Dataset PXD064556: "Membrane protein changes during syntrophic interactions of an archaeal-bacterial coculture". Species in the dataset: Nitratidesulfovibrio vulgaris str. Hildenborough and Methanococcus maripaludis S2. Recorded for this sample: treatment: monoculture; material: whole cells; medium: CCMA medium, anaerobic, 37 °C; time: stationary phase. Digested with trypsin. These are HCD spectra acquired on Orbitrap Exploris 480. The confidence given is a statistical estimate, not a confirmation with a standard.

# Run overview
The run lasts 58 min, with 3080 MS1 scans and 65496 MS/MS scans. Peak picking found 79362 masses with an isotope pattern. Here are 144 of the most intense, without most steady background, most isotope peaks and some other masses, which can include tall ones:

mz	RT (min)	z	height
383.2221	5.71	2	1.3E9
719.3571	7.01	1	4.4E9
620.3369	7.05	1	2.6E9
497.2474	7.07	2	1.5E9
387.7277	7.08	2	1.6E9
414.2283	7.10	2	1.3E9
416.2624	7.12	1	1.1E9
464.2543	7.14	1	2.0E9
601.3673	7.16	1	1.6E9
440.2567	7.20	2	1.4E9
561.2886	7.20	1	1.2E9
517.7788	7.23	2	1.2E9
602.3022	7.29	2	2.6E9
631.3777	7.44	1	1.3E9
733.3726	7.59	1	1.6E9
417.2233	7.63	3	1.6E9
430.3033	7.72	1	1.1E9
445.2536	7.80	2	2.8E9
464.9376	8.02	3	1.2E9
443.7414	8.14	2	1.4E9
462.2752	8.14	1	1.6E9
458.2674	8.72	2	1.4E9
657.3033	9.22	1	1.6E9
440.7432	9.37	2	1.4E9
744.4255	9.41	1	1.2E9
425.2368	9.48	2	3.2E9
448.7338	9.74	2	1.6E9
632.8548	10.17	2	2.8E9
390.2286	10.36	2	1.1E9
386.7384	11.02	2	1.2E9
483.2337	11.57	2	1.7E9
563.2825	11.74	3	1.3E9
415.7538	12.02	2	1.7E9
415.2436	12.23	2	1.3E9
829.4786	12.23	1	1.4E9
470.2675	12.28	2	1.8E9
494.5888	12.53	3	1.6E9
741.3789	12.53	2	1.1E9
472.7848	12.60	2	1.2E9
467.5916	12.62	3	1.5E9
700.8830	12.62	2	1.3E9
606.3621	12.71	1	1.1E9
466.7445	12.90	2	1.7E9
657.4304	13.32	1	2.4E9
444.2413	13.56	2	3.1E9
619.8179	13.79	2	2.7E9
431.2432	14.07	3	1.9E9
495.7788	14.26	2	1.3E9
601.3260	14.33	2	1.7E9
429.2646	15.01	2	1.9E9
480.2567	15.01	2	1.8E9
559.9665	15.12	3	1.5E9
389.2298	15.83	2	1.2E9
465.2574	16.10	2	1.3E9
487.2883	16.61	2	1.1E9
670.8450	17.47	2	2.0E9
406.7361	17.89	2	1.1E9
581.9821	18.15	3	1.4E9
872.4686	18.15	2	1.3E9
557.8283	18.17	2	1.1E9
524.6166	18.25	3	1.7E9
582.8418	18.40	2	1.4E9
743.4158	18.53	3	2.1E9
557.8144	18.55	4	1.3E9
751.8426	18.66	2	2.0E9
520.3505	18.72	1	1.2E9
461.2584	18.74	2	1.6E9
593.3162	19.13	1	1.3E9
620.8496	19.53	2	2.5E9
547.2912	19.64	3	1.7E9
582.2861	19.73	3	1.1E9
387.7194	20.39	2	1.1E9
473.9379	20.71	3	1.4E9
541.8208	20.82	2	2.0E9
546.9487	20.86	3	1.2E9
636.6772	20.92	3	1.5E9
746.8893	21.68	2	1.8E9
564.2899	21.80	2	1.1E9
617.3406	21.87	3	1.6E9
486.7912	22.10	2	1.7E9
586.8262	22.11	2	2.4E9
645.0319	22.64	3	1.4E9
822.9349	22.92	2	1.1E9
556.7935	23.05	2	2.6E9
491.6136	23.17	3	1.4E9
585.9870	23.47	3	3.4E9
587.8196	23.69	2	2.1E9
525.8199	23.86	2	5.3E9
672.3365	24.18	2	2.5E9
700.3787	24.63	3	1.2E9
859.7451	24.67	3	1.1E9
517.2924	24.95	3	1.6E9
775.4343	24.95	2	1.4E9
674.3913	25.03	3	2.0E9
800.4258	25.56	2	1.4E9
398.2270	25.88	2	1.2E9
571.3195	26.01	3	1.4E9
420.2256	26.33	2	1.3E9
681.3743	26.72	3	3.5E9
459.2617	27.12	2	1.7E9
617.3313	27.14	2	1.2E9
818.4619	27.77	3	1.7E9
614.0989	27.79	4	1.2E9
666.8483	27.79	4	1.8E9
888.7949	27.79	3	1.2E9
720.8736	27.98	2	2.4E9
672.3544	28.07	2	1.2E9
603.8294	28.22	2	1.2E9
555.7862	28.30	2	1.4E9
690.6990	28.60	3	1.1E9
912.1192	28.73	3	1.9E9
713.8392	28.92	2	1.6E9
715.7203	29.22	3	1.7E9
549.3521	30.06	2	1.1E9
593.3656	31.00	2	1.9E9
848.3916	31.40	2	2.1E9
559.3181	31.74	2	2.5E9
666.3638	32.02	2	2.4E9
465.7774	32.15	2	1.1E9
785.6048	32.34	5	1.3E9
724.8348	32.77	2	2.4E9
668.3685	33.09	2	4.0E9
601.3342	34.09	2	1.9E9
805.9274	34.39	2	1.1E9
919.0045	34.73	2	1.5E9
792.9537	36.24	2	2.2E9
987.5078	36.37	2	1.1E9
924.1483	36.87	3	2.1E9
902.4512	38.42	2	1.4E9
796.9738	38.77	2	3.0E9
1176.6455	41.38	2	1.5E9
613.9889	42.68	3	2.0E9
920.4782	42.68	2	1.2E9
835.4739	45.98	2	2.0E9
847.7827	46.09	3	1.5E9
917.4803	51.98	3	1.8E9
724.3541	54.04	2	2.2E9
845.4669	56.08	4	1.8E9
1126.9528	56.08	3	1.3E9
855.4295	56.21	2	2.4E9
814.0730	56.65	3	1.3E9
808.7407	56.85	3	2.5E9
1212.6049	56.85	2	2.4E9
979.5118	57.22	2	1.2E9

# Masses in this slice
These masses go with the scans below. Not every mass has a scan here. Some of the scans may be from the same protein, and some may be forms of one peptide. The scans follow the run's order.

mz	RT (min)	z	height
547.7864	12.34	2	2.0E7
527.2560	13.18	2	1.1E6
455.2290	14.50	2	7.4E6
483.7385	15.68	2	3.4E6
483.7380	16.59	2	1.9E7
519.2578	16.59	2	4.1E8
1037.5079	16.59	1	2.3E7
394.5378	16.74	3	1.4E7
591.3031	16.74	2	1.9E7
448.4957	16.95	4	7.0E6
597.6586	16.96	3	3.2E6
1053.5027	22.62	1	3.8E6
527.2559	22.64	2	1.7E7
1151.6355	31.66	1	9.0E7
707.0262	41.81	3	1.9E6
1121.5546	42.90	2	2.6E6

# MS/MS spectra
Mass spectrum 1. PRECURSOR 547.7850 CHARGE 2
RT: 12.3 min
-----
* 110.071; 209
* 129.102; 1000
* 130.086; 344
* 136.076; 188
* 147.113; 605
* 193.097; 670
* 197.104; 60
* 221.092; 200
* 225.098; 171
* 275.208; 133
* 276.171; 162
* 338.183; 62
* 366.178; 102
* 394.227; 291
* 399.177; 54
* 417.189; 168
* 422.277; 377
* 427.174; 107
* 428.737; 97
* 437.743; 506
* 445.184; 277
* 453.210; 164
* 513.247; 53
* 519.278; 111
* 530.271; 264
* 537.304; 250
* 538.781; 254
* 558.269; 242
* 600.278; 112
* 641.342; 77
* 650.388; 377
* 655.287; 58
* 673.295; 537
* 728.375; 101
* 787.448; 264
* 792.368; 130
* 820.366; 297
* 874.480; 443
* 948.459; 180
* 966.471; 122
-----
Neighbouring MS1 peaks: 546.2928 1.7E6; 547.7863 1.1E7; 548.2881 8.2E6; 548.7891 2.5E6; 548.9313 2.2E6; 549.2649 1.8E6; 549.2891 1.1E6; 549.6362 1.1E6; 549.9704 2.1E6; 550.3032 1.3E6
Leading candidate: GYSHIDFKK - 0.99
Annotated peaks:
-----
* 110.071; 209 = immonium H
* 129.102; 1000 = y1-H2O
* 130.086; 344 = y1-NH3
* 136.076; 188 = immonium Y
* 147.113; 605 = y1
* 193.097; 670 = a2
* 197.104; 60 = SH-CO internal
* 221.092; 200 = b2
* 225.098; 171 = SH internal
* 275.208; 133 = y2
* 276.171; 162 = FK internal
* 338.183; 62 = SHI internal
* 366.178; 102 = HID internal
* 394.227; 291 = y6++
* 399.177; 54 = n/a
* 417.189; 168 = a4
* 422.277; 377 = y3
* 427.174; 107 = b4-H2O
* 428.737; 97 = y7-H2O++
* 437.743; 506 = y7++
* 445.184; 277 = b4
* 453.210; 164 = SHID internal
* 513.247; 53 = HIDF internal
* 519.278; 111 = y8++
* 530.271; 264 = a5
* 537.304; 250 = y4
* 538.781; 254 = parent-H2O++
* 558.269; 242 = b5
* 600.278; 112 = n/a
* 641.342; 77 = n/a
* 650.388; 377 = y5
* 655.287; 58 = b6-H2O
* 673.295; 537 = b6
* 728.375; 101 = n/a
* 787.448; 264 = y6
* 792.368; 130 = a7
* 820.366; 297 = b7
* 874.480; 443 = y7
* 948.459; 180 = b8
* 966.471; 122 = n/a
-----

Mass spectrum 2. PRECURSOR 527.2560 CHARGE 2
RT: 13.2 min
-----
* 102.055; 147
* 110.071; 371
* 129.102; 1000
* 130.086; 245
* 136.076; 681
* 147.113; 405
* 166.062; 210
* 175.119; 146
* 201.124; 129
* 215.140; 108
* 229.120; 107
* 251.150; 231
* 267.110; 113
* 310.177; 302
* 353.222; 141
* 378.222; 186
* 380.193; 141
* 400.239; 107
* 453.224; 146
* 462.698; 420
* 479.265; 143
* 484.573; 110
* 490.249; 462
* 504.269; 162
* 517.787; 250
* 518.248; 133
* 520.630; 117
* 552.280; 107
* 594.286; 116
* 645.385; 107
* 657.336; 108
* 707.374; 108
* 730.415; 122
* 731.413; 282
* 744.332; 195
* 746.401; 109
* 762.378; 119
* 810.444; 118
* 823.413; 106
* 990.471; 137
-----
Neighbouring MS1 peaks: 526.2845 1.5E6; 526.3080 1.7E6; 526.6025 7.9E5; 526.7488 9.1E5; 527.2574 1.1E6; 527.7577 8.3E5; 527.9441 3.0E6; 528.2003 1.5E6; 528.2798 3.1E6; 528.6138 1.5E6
Leading candidate: unknown

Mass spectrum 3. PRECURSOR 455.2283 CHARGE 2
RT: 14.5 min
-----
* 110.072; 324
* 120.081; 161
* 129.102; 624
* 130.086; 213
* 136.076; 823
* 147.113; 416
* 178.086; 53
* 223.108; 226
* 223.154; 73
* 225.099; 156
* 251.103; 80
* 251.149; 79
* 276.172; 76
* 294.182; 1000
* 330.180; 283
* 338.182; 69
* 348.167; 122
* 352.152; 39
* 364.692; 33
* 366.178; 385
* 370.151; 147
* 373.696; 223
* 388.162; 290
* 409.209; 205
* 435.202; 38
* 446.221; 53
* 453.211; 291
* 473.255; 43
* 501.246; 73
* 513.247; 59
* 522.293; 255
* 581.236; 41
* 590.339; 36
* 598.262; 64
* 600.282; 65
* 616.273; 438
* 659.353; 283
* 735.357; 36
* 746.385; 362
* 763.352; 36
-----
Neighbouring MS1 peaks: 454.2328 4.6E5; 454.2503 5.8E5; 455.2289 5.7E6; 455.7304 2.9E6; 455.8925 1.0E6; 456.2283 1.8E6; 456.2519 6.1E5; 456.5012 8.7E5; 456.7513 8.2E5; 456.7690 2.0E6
Leading candidate: YSHIDFK - 0.99
Annotated peaks:
-----
* 110.072; 324 = immonium H
* 120.081; 161 = immonium F
* 129.102; 624 = y1-H2O
* 130.086; 213 = y1-NH3
* 136.076; 823 = immonium Y
* 147.113; 416 = y1
* 178.086; 53 = n/a
* 223.108; 226 = a2
* 223.154; 73 = HI-CO internal
* 225.099; 156 = SH internal
* 251.103; 80 = b2
* 251.149; 79 = HI internal
* 276.172; 76 = y2-H2O
* 294.182; 1000 = y2
* 330.180; 283 = y5++
* 338.182; 69 = SHI internal
* 348.167; 122 = n/a
* 352.152; 39 = n/a
* 364.692; 33 = y6-H2O++
* 366.178; 385 = HID internal
* 370.151; 147 = b3-H2O
* 373.696; 223 = y6++
* 388.162; 290 = b3
* 409.209; 205 = y3
* 435.202; 38 = n/a
* 446.221; 53 = parent-H2O++
* 453.211; 291 = SHID internal
* 473.255; 43 = a4
* 501.246; 73 = b4
* 513.247; 59 = HIDF internal
* 522.293; 255 = y4
* 581.236; 41 = n/a
* 590.339; 36 = n/a
* 598.262; 64 = b5-H2O
* 600.282; 65 = n/a
* 616.273; 438 = b5
* 659.353; 283 = y5
* 735.357; 36 = n/a
* 746.385; 362 = y6
* 763.352; 36 = n/a
-----

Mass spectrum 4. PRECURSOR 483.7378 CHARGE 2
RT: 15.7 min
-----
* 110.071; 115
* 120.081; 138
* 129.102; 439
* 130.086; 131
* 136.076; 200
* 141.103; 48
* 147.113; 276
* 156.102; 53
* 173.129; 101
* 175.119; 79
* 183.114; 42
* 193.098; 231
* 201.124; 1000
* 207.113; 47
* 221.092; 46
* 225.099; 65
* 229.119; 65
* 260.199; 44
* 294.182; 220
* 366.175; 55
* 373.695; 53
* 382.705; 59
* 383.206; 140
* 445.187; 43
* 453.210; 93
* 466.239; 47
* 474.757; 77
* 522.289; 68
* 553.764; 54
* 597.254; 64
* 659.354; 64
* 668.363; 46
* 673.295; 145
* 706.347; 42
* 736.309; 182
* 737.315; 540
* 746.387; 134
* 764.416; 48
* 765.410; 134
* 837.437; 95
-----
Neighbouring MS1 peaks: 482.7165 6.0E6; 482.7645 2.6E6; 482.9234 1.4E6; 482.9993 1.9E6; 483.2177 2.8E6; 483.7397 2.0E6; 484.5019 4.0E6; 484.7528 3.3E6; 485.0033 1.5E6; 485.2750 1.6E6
Against scan 3, the neutral mass is about 57.02 Da heavier. The peaks in common include scan 3's y1, y2, y4, y5, y6 and y6++. Shifted by that mass: that scan's b3 to 445.187 (b4 here), b5 to 673.295 (b6 here).
Leading candidate: GYSHIDFK - 0.99
Annotated peaks:
-----
* 110.071; 115 = immonium H
* 120.081; 138 = immonium F
* 129.102; 439 = y1-H2O
* 130.086; 131 = y1-NH3
* 136.076; 200 = immonium Y
* 141.103; 48 = n/a
* 147.113; 276 = y1
* 156.102; 53 = n/a
* 173.129; 101 = n/a
* 175.119; 79 = n/a
* 183.114; 42 = n/a
* 193.098; 231 = a2
* 201.124; 1000 = n/a
* 207.113; 47 = n/a
* 221.092; 46 = b2
* 225.099; 65 = n/a
* 229.119; 65 = n/a
* 260.199; 44 = n/a
* 294.182; 220 = y2
* 366.175; 55 = HID internal
* 373.695; 53 = y6++
* 382.705; 59 = n/a
* 383.206; 140 = n/a
* 445.187; 43 = b4
* 453.210; 93 = SHID internal
* 466.239; 47 = n/a
* 474.757; 77 = n/a
* 522.289; 68 = y4
* 553.764; 54 = n/a
* 597.254; 64 = n/a
* 659.354; 64 = y5
* 668.363; 46 = n/a
* 673.295; 145 = b6
* 706.347; 42 = n/a
* 736.309; 182 = n/a
* 737.315; 540 = n/a
* 746.387; 134 = y6
* 764.416; 48 = n/a
* 765.410; 134 = n/a
* 837.437; 95 = n/a
-----

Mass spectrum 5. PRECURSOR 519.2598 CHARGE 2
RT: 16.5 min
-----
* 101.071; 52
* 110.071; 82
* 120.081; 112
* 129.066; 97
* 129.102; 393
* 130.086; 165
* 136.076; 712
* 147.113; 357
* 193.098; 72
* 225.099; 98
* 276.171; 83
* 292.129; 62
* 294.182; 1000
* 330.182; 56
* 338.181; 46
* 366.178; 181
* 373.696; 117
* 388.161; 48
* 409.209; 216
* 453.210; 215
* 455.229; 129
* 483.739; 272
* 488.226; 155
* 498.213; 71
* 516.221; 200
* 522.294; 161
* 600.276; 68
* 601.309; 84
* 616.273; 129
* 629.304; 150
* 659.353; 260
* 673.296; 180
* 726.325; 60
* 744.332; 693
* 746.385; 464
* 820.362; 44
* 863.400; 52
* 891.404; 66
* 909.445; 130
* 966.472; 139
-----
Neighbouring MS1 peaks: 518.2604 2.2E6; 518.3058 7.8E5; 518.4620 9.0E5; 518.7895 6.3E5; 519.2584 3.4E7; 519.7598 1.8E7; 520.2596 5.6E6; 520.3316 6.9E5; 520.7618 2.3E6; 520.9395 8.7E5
Compared with scan 4, this peptide measures about 71.04 Da heavier. Recurring here: scan 4's y1, y2, y4, y5, y6 and y6++. Shifted by that mass: scan 4's b2 to 292.129 (b3 here), b4 to 516.221 (b5 here), b6 to 744.332 (b7 here).
Leading candidate: AGYSHIDFK - 0.99
Annotated peaks:
-----
* 101.071; 52 = a2
* 110.071; 82 = immonium H
* 120.081; 112 = immonium F
* 129.066; 97 = b2
* 129.102; 393 = y1-H2O
* 130.086; 165 = y1-NH3
* 136.076; 712 = immonium Y
* 147.113; 357 = y1
* 193.098; 72 = n/a
* 225.099; 98 = SH internal
* 276.171; 83 = y2-H2O
* 292.129; 62 = b3
* 294.182; 1000 = y2
* 330.182; 56 = y5++
* 338.181; 46 = SHI internal
* 366.178; 181 = HID internal
* 373.696; 117 = y6++
* 388.161; 48 = YSH internal
* 409.209; 216 = y3
* 453.210; 215 = SHID internal
* 455.229; 129 = y7++
* 483.739; 272 = y8++
* 488.226; 155 = a5
* 498.213; 71 = b5-H2O
* 516.221; 200 = b5
* 522.294; 161 = y4
* 600.276; 68 = n/a
* 601.309; 84 = a6
* 616.273; 129 = n/a
* 629.304; 150 = b6
* 659.353; 260 = y5
* 673.296; 180 = n/a
* 726.325; 60 = b7-H2O
* 744.332; 693 = b7
* 746.385; 464 = y6
* 820.362; 44 = n/a
* 863.400; 52 = n/a
* 891.404; 66 = b8
* 909.445; 130 = y7
* 966.472; 139 = y8
-----

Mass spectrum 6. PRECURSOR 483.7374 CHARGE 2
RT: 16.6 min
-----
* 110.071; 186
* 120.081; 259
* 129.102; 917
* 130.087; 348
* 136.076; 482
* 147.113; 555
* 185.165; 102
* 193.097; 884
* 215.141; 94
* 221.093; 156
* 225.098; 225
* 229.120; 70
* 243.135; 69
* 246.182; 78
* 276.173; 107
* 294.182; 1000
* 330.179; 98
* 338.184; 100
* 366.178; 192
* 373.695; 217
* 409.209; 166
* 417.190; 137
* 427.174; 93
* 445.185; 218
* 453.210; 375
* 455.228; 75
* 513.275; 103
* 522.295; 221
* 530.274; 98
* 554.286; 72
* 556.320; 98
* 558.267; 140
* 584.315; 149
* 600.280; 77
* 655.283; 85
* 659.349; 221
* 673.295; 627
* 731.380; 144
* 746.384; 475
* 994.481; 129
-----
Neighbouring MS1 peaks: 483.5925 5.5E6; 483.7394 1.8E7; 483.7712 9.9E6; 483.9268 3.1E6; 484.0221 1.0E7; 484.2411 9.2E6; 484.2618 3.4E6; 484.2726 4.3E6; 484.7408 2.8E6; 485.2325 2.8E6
Same precursor as scan 4. The peaks in common include scan 4's b4, b6, y1, y2, y4, y5, y6 and y6++.
Leading candidate: GYSHIDFK - 0.99
Annotated peaks:
-----
* 110.071; 186 = immonium H
* 120.081; 259 = immonium F
* 129.102; 917 = y1-H2O
* 130.087; 348 = y1-NH3
* 136.076; 482 = immonium Y
* 147.113; 555 = y1
* 185.165; 102 = n/a
* 193.097; 884 = a2
* 215.141; 94 = n/a
* 221.093; 156 = b2
* 225.098; 225 = SH internal
* 229.120; 70 = ID internal
* 243.135; 69 = n/a
* 246.182; 78 = n/a
* 276.173; 107 = y2-H2O
* 294.182; 1000 = y2
* 330.179; 98 = y5++
* 338.184; 100 = SHI internal
* 366.178; 192 = HID internal
* 373.695; 217 = y6++
* 409.209; 166 = y3
* 417.190; 137 = a4
* 427.174; 93 = b4-H2O
* 445.185; 218 = b4
* 453.210; 375 = SHID internal
* 455.228; 75 = y7++
* 513.275; 103 = n/a
* 522.295; 221 = y4
* 530.274; 98 = a5
* 554.286; 72 = n/a
* 556.320; 98 = n/a
* 558.267; 140 = b5
* 584.315; 149 = n/a
* 600.280; 77 = n/a
* 655.283; 85 = b6-H2O
* 659.349; 221 = y5
* 673.295; 627 = b6
* 731.380; 144 = n/a
* 746.384; 475 = y6
* 994.481; 129 = n/a
-----

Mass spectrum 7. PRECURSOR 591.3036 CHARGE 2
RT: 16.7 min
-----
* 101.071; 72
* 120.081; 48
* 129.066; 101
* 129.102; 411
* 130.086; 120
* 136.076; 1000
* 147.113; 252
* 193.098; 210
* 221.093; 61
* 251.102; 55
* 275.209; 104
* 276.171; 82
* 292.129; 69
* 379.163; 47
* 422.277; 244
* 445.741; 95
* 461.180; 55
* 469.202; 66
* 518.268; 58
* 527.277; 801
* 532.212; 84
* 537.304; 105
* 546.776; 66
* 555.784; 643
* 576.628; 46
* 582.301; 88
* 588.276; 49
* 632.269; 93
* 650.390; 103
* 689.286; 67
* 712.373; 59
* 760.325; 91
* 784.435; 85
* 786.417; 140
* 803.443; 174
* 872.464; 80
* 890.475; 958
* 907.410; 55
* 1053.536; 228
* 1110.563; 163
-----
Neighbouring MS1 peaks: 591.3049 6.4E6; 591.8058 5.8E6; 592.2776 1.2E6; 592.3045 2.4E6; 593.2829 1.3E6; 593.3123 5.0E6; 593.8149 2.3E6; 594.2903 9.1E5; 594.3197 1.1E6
Compared with scan 1, the neutral mass is about 87.04 Da heavier. The peaks in common include that scan's y1, y2, y3, y4 and y5. Moved by the same mass: that scan's b4 to 532.212 (b5 here), b6 to 760.325 (b7 here).
Leading candidate: AGYSH[Oxidation]IDFKK - 0.90
Annotated peaks:
-----
* 101.071; 72 = a2
* 120.081; 48 = immonium F
* 129.066; 101 = b2
* 129.102; 411 = y1-H2O
* 130.086; 120 = y1-NH3
* 136.076; 1000 = immonium Y
* 147.113; 252 = y1
* 193.098; 210 = GY-CO internal
* 221.093; 61 = GY internal
* 251.102; 55 = YS internal
* 275.209; 104 = y2
* 276.171; 82 = FK internal
* 292.129; 69 = b3
* 379.163; 47 = b4
* 422.277; 244 = y3
* 445.741; 95 = y7++
* 461.180; 55 = GYSH[Oxidation] internal
* 469.202; 66 = SH[Oxidation]ID internal
* 518.268; 58 = y8-H2O++
* 527.277; 801 = y8++
* 532.212; 84 = b5
* 537.304; 105 = y4
* 546.776; 66 = y9-H2O++
* 555.784; 643 = y9++
* 576.628; 46 = n/a
* 582.301; 88 = parent-H2O++
* 588.276; 49 = n/a
* 632.269; 93 = n/a
* 650.390; 103 = y5
* 689.286; 67 = n/a
* 712.373; 59 = n/a
* 760.325; 91 = b7
* 784.435; 85 = n/a
* 786.417; 140 = y6-NH3
* 803.443; 174 = y6
* 872.464; 80 = y7-H2O
* 890.475; 958 = y7
* 907.410; 55 = n/a
* 1053.536; 228 = y8
* 1110.563; 163 = y9
-----

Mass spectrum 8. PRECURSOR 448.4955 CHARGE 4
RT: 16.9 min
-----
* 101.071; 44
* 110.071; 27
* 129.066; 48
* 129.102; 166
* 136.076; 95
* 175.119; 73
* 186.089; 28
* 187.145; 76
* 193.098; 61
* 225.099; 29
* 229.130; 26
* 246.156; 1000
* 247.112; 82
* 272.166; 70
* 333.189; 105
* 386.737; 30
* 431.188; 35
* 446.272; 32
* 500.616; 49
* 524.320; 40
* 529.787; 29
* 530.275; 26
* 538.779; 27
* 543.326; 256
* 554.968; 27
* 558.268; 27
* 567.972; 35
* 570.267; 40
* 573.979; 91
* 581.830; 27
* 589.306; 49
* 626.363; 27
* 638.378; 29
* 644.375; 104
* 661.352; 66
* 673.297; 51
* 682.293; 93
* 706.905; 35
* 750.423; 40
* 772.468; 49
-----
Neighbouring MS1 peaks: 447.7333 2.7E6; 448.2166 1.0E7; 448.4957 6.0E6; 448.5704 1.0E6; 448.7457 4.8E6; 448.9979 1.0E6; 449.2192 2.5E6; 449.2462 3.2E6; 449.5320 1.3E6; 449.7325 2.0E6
Relative to scan 5, the neutral mass is about 753.45 Da heavier. Recurring here: that scan's b2. Moved by the same mass, divided by the ion's charge: scan 5's y5++ to 706.905 (y12++ here), y6++ to 750.423 (y13++ here).
Leading candidate: AGYSHIDFKKTPIGTR - 0.99
Annotated peaks:
-----
* 101.071; 44 = a2
* 110.071; 27 = immonium H
* 129.066; 48 = b2
* 129.102; 166 = n/a
* 136.076; 95 = immonium Y
* 175.119; 73 = y1
* 186.089; 28 = n/a
* 187.145; 76 = n/a
* 193.098; 61 = n/a
* 225.099; 29 = SH internal
* 229.130; 26 = n/a
* 246.156; 1000 = n/a
* 247.112; 82 = n/a
* 272.166; 70 = y5++
* 333.189; 105 = y3
* 386.737; 30 = y7++
* 431.188; 35 = n/a
* 446.272; 32 = y4
* 500.616; 49 = y13+++
* 524.320; 40 = y9++
* 529.787; 29 = n/a
* 530.275; 26 = n/a
* 538.779; 27 = n/a
* 543.326; 256 = y5
* 554.968; 27 = y14+++
* 558.268; 27 = n/a
* 567.972; 35 = n/a
* 570.267; 40 = n/a
* 573.979; 91 = y15+++
* 581.830; 27 = y10++
* 589.306; 49 = n/a
* 626.363; 27 = y6-H2O
* 638.378; 29 = y11++
* 644.375; 104 = y6
* 661.352; 66 = n/a
* 673.297; 51 = n/a
* 682.293; 93 = n/a
* 706.905; 35 = y12++
* 750.423; 40 = y13++
* 772.468; 49 = y7
-----

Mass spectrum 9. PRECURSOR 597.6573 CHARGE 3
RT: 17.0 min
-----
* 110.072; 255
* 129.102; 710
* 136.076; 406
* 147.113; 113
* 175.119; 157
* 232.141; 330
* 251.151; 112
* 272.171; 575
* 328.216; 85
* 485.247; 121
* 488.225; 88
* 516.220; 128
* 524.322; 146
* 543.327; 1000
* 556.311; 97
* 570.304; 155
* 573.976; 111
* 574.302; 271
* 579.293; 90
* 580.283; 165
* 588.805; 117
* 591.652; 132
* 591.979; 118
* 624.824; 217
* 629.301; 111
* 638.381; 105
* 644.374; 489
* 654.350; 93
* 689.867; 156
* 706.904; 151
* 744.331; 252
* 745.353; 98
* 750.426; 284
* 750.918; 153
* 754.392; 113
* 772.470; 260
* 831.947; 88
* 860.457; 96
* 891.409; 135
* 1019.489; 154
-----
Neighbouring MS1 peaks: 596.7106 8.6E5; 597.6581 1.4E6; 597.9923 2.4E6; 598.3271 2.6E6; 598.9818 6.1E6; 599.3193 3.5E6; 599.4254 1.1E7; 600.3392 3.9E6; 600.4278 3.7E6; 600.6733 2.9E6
Same neutral mass as scan 8, in a different charge state and at about the same time. Shared peaks include scan 8's y5++, y6, y7, y9++, y11++, y12++, y13++ and y15+++.
Leading candidate: AGYSHIDFKKTPIGTR - 0.99
Annotated peaks:
-----
* 110.072; 255 = immonium H
* 129.102; 710 = n/a
* 136.076; 406 = immonium Y
* 147.113; 113 = n/a
* 175.119; 157 = y1
* 232.141; 330 = n/a
* 251.151; 112 = HI internal
* 272.171; 575 = y5++
* 328.216; 85 = n/a
* 485.247; 121 = n/a
* 488.225; 88 = a5
* 516.220; 128 = b5
* 524.322; 146 = y9++
* 543.327; 1000 = y5
* 556.311; 97 = n/a
* 570.304; 155 = n/a
* 573.976; 111 = y15+++
* 574.302; 271 = b10++
* 579.293; 90 = n/a
* 580.283; 165 = n/a
* 588.805; 117 = n/a
* 591.652; 132 = parent-H2O+++
* 591.979; 118 = parent-NH3+++
* 624.824; 217 = b11++
* 629.301; 111 = b6
* 638.381; 105 = y11++
* 644.374; 489 = y6
* 654.350; 93 = n/a
* 689.867; 156 = n/a
* 706.904; 151 = y12++
* 744.331; 252 = b7
* 745.353; 98 = n/a
* 750.426; 284 = y13++
* 750.918; 153 = n/a
* 754.392; 113 = n/a
* 772.470; 260 = y7
* 831.947; 88 = y14++
* 860.457; 96 = y15++
* 891.409; 135 = b8
* 1019.489; 154 = b9
-----

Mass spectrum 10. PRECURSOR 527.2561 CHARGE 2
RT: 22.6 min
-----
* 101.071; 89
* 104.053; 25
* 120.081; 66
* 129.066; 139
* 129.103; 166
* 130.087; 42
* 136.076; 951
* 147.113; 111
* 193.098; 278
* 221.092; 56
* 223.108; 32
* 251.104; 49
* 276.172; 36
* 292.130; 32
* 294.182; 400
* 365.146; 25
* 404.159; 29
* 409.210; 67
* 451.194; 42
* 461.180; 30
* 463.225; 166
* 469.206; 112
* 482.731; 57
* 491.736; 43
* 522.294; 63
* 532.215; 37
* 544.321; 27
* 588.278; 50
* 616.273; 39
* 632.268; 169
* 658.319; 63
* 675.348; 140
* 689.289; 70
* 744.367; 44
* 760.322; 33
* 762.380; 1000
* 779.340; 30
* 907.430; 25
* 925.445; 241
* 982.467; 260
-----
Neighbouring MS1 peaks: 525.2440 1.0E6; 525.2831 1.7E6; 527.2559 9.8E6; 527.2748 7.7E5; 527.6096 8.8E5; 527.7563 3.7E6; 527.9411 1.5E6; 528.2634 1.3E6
Against scan 5, the neutral mass is about 15.99 Da heavier. Shared peaks include scan 5's b2, b3, y1, y2, y3 and y4. Moved by the same mass: scan 5's b5 to 532.215, b7 to 760.322, y5 to 675.348, y6 to 762.380, y7 to 925.445.
Leading candidate: AGYSH[Oxidation]IDFK - 0.90
Annotated peaks:
-----
* 101.071; 89 = a2
* 104.053; 25 = n/a
* 120.081; 66 = immonium F
* 129.066; 139 = b2
* 129.103; 166 = y1-H2O
* 130.087; 42 = y1-NH3
* 136.076; 951 = immonium Y
* 147.113; 111 = y1
* 193.098; 278 = GY-CO internal
* 221.092; 56 = GY internal
* 223.108; 32 = YS-CO internal
* 251.104; 49 = YS internal
* 276.172; 36 = y2-H2O
* 292.130; 32 = b3
* 294.182; 400 = y2
* 365.146; 25 = n/a
* 404.159; 29 = YSH[Oxidation] internal
* 409.210; 67 = y3
* 451.194; 42 = n/a
* 461.180; 30 = GYSH[Oxidation] internal
* 463.225; 166 = y7++
* 469.206; 112 = SH[Oxidation]ID internal
* 482.731; 57 = y8-H2O++
* 491.736; 43 = y8++
* 522.294; 63 = y4
* 532.215; 37 = b5
* 544.321; 27 = n/a
* 588.278; 50 = n/a
* 616.273; 39 = n/a
* 632.268; 169 = n/a
* 658.319; 63 = y5-NH3
* 675.348; 140 = y5
* 689.289; 70 = n/a
* 744.367; 44 = y6-H2O
* 760.322; 33 = b7
* 762.380; 1000 = y6
* 779.340; 30 = n/a
* 907.430; 25 = y7-H2O
* 925.445; 241 = y7
* 982.467; 260 = y8
-----

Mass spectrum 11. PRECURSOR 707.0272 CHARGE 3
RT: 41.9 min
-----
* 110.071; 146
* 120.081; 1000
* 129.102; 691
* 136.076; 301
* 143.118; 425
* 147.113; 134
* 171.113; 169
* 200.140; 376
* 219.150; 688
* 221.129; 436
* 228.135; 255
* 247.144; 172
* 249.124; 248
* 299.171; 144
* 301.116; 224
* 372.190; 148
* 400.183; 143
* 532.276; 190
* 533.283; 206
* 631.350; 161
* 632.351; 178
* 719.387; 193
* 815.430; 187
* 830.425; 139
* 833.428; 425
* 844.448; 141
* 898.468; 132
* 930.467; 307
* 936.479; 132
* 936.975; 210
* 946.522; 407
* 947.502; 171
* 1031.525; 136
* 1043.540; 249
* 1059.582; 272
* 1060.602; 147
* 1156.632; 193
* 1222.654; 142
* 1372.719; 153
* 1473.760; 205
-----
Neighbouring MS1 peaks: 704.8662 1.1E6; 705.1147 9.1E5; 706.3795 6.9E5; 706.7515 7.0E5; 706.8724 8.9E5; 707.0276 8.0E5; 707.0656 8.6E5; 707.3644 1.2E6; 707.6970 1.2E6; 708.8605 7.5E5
Leading candidate: FVGENVSETLIDEYFKTK - 0.90
Annotated peaks:
-----
* 110.071; 146 = n/a
* 120.081; 1000 = immonium F
* 129.102; 691 = y1-H2O
* 136.076; 301 = immonium Y
* 143.118; 425 = n/a
* 147.113; 134 = y1
* 171.113; 169 = n/a
* 200.140; 376 = n/a
* 219.150; 688 = a2
* 221.129; 436 = n/a
* 228.135; 255 = n/a
* 247.144; 172 = b2
* 249.124; 248 = n/a
* 299.171; 144 = n/a
* 301.116; 224 = GEN internal
* 372.190; 148 = n/a
* 400.183; 143 = VGEN internal
* 532.276; 190 = n/a
* 533.283; 206 = n/a
* 631.350; 161 = n/a
* 632.351; 178 = n/a
* 719.387; 193 = n/a
* 815.430; 187 = y6
* 830.425; 139 = n/a
* 833.428; 425 = n/a
* 844.448; 141 = n/a
* 898.468; 132 = n/a
* 930.467; 307 = y7
* 936.479; 132 = n/a
* 936.975; 210 = y16++
* 946.522; 407 = n/a
* 947.502; 171 = n/a
* 1031.525; 136 = n/a
* 1043.540; 249 = y8
* 1059.582; 272 = n/a
* 1060.602; 147 = n/a
* 1156.632; 193 = y9
* 1222.654; 142 = n/a
* 1372.719; 153 = n/a
* 1473.760; 205 = y12
-----

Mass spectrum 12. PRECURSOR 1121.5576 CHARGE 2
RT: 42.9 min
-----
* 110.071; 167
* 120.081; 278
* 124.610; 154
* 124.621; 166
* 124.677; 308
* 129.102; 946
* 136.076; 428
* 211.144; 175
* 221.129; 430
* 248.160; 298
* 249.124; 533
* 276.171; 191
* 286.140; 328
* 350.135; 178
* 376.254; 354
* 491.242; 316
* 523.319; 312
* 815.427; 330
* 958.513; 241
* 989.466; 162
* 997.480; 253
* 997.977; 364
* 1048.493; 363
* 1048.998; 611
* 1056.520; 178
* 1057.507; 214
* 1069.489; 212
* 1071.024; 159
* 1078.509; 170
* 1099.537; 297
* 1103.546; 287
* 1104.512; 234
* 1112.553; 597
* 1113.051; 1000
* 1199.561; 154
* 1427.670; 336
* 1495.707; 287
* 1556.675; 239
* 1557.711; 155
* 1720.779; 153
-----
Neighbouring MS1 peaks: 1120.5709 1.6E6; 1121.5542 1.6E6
Leading candidate: TFVGENVSETLIDEYFKTK + a sodium ion in place of a proton (+21.982 Da) (site open) - 0.90
Annotated peaks:
-----
* 110.071; 167 = n/a
* 120.081; 278 = immonium F
* 124.610; 154 = n/a
* 124.621; 166 = n/a
* 124.677; 308 = n/a
* 129.102; 946 = y1-H2O
* 136.076; 428 = immonium Y
* 211.144; 175 = n/a
* 221.129; 430 = a2
* 248.160; 298 = y2
* 249.124; 533 = b2
* 276.171; 191 = FK internal
* 286.140; 328 = VGE internal
* 350.135; 178 = n/a
* 376.254; 354 = y3
* 491.242; 316 = n/a
* 523.319; 312 = y4
* 815.427; 330 = y6
* 958.513; 241 = n/a
* 989.466; 162 = b17-NH3++
* 997.480; 253 = y17++
* 997.977; 364 = b17++
* 1048.493; 363 = b18++
* 1048.998; 611 = b18++ isotope
* 1056.520; 178 = n/a
* 1057.507; 214 = n/a
* 1069.489; 212 = n/a
* 1071.024; 159 = y18++
* 1078.509; 170 = n/a
* 1099.537; 297 = n/a
* 1103.546; 287 = n/a
* 1104.512; 234 = n/a
* 1112.553; 597 = parent-H2O++
* 1113.051; 1000 = parent-NH3++
* 1199.561; 154 = b11
* 1427.670; 336 = b13
* 1495.707; 287 = y12
* 1556.675; 239 = n/a
* 1557.711; 155 = n/a
* 1720.779; 153 = n/a
-----

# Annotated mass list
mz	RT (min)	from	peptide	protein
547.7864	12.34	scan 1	GYSHIDFKK	rps3
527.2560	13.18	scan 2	unknown	-
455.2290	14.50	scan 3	YSHIDFK	rps3
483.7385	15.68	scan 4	GYSHIDFK	rps3
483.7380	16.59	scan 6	GYSHIDFK	rps3
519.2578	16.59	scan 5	AGYSHIDFK	rps3
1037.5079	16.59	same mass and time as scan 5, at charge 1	AGYSHIDFK	rps3
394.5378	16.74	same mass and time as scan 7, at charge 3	AGYSH[Oxidation]IDFKK	rps3
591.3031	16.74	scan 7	AGYSH[Oxidation]IDFKK	rps3
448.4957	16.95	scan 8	AGYSHIDFKKTPIGTR	rps3
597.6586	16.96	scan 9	AGYSHIDFKKTPIGTR	rps3
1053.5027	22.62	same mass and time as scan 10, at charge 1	AGYSH[Oxidation]IDFK	rps3
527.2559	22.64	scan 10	AGYSH[Oxidation]IDFK	rps3
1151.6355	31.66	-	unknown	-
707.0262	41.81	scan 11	FVGENVSETLIDEYFKTK	rps3
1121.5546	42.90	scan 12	TFVGENVSETLIDEYFKTK with a sodium ion in place of a proton (+21.982 Da) (unlocalised)	rps3

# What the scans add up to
- Scans 1, 3, 4, 5, 6, 7, 8, 9, 10, 11 and 12: 8 peptides of Small ribosomal subunit protein uS3 (rps3, Q6LXE7). These scans cover residues 5-23 and 27-42 of its 211 residues.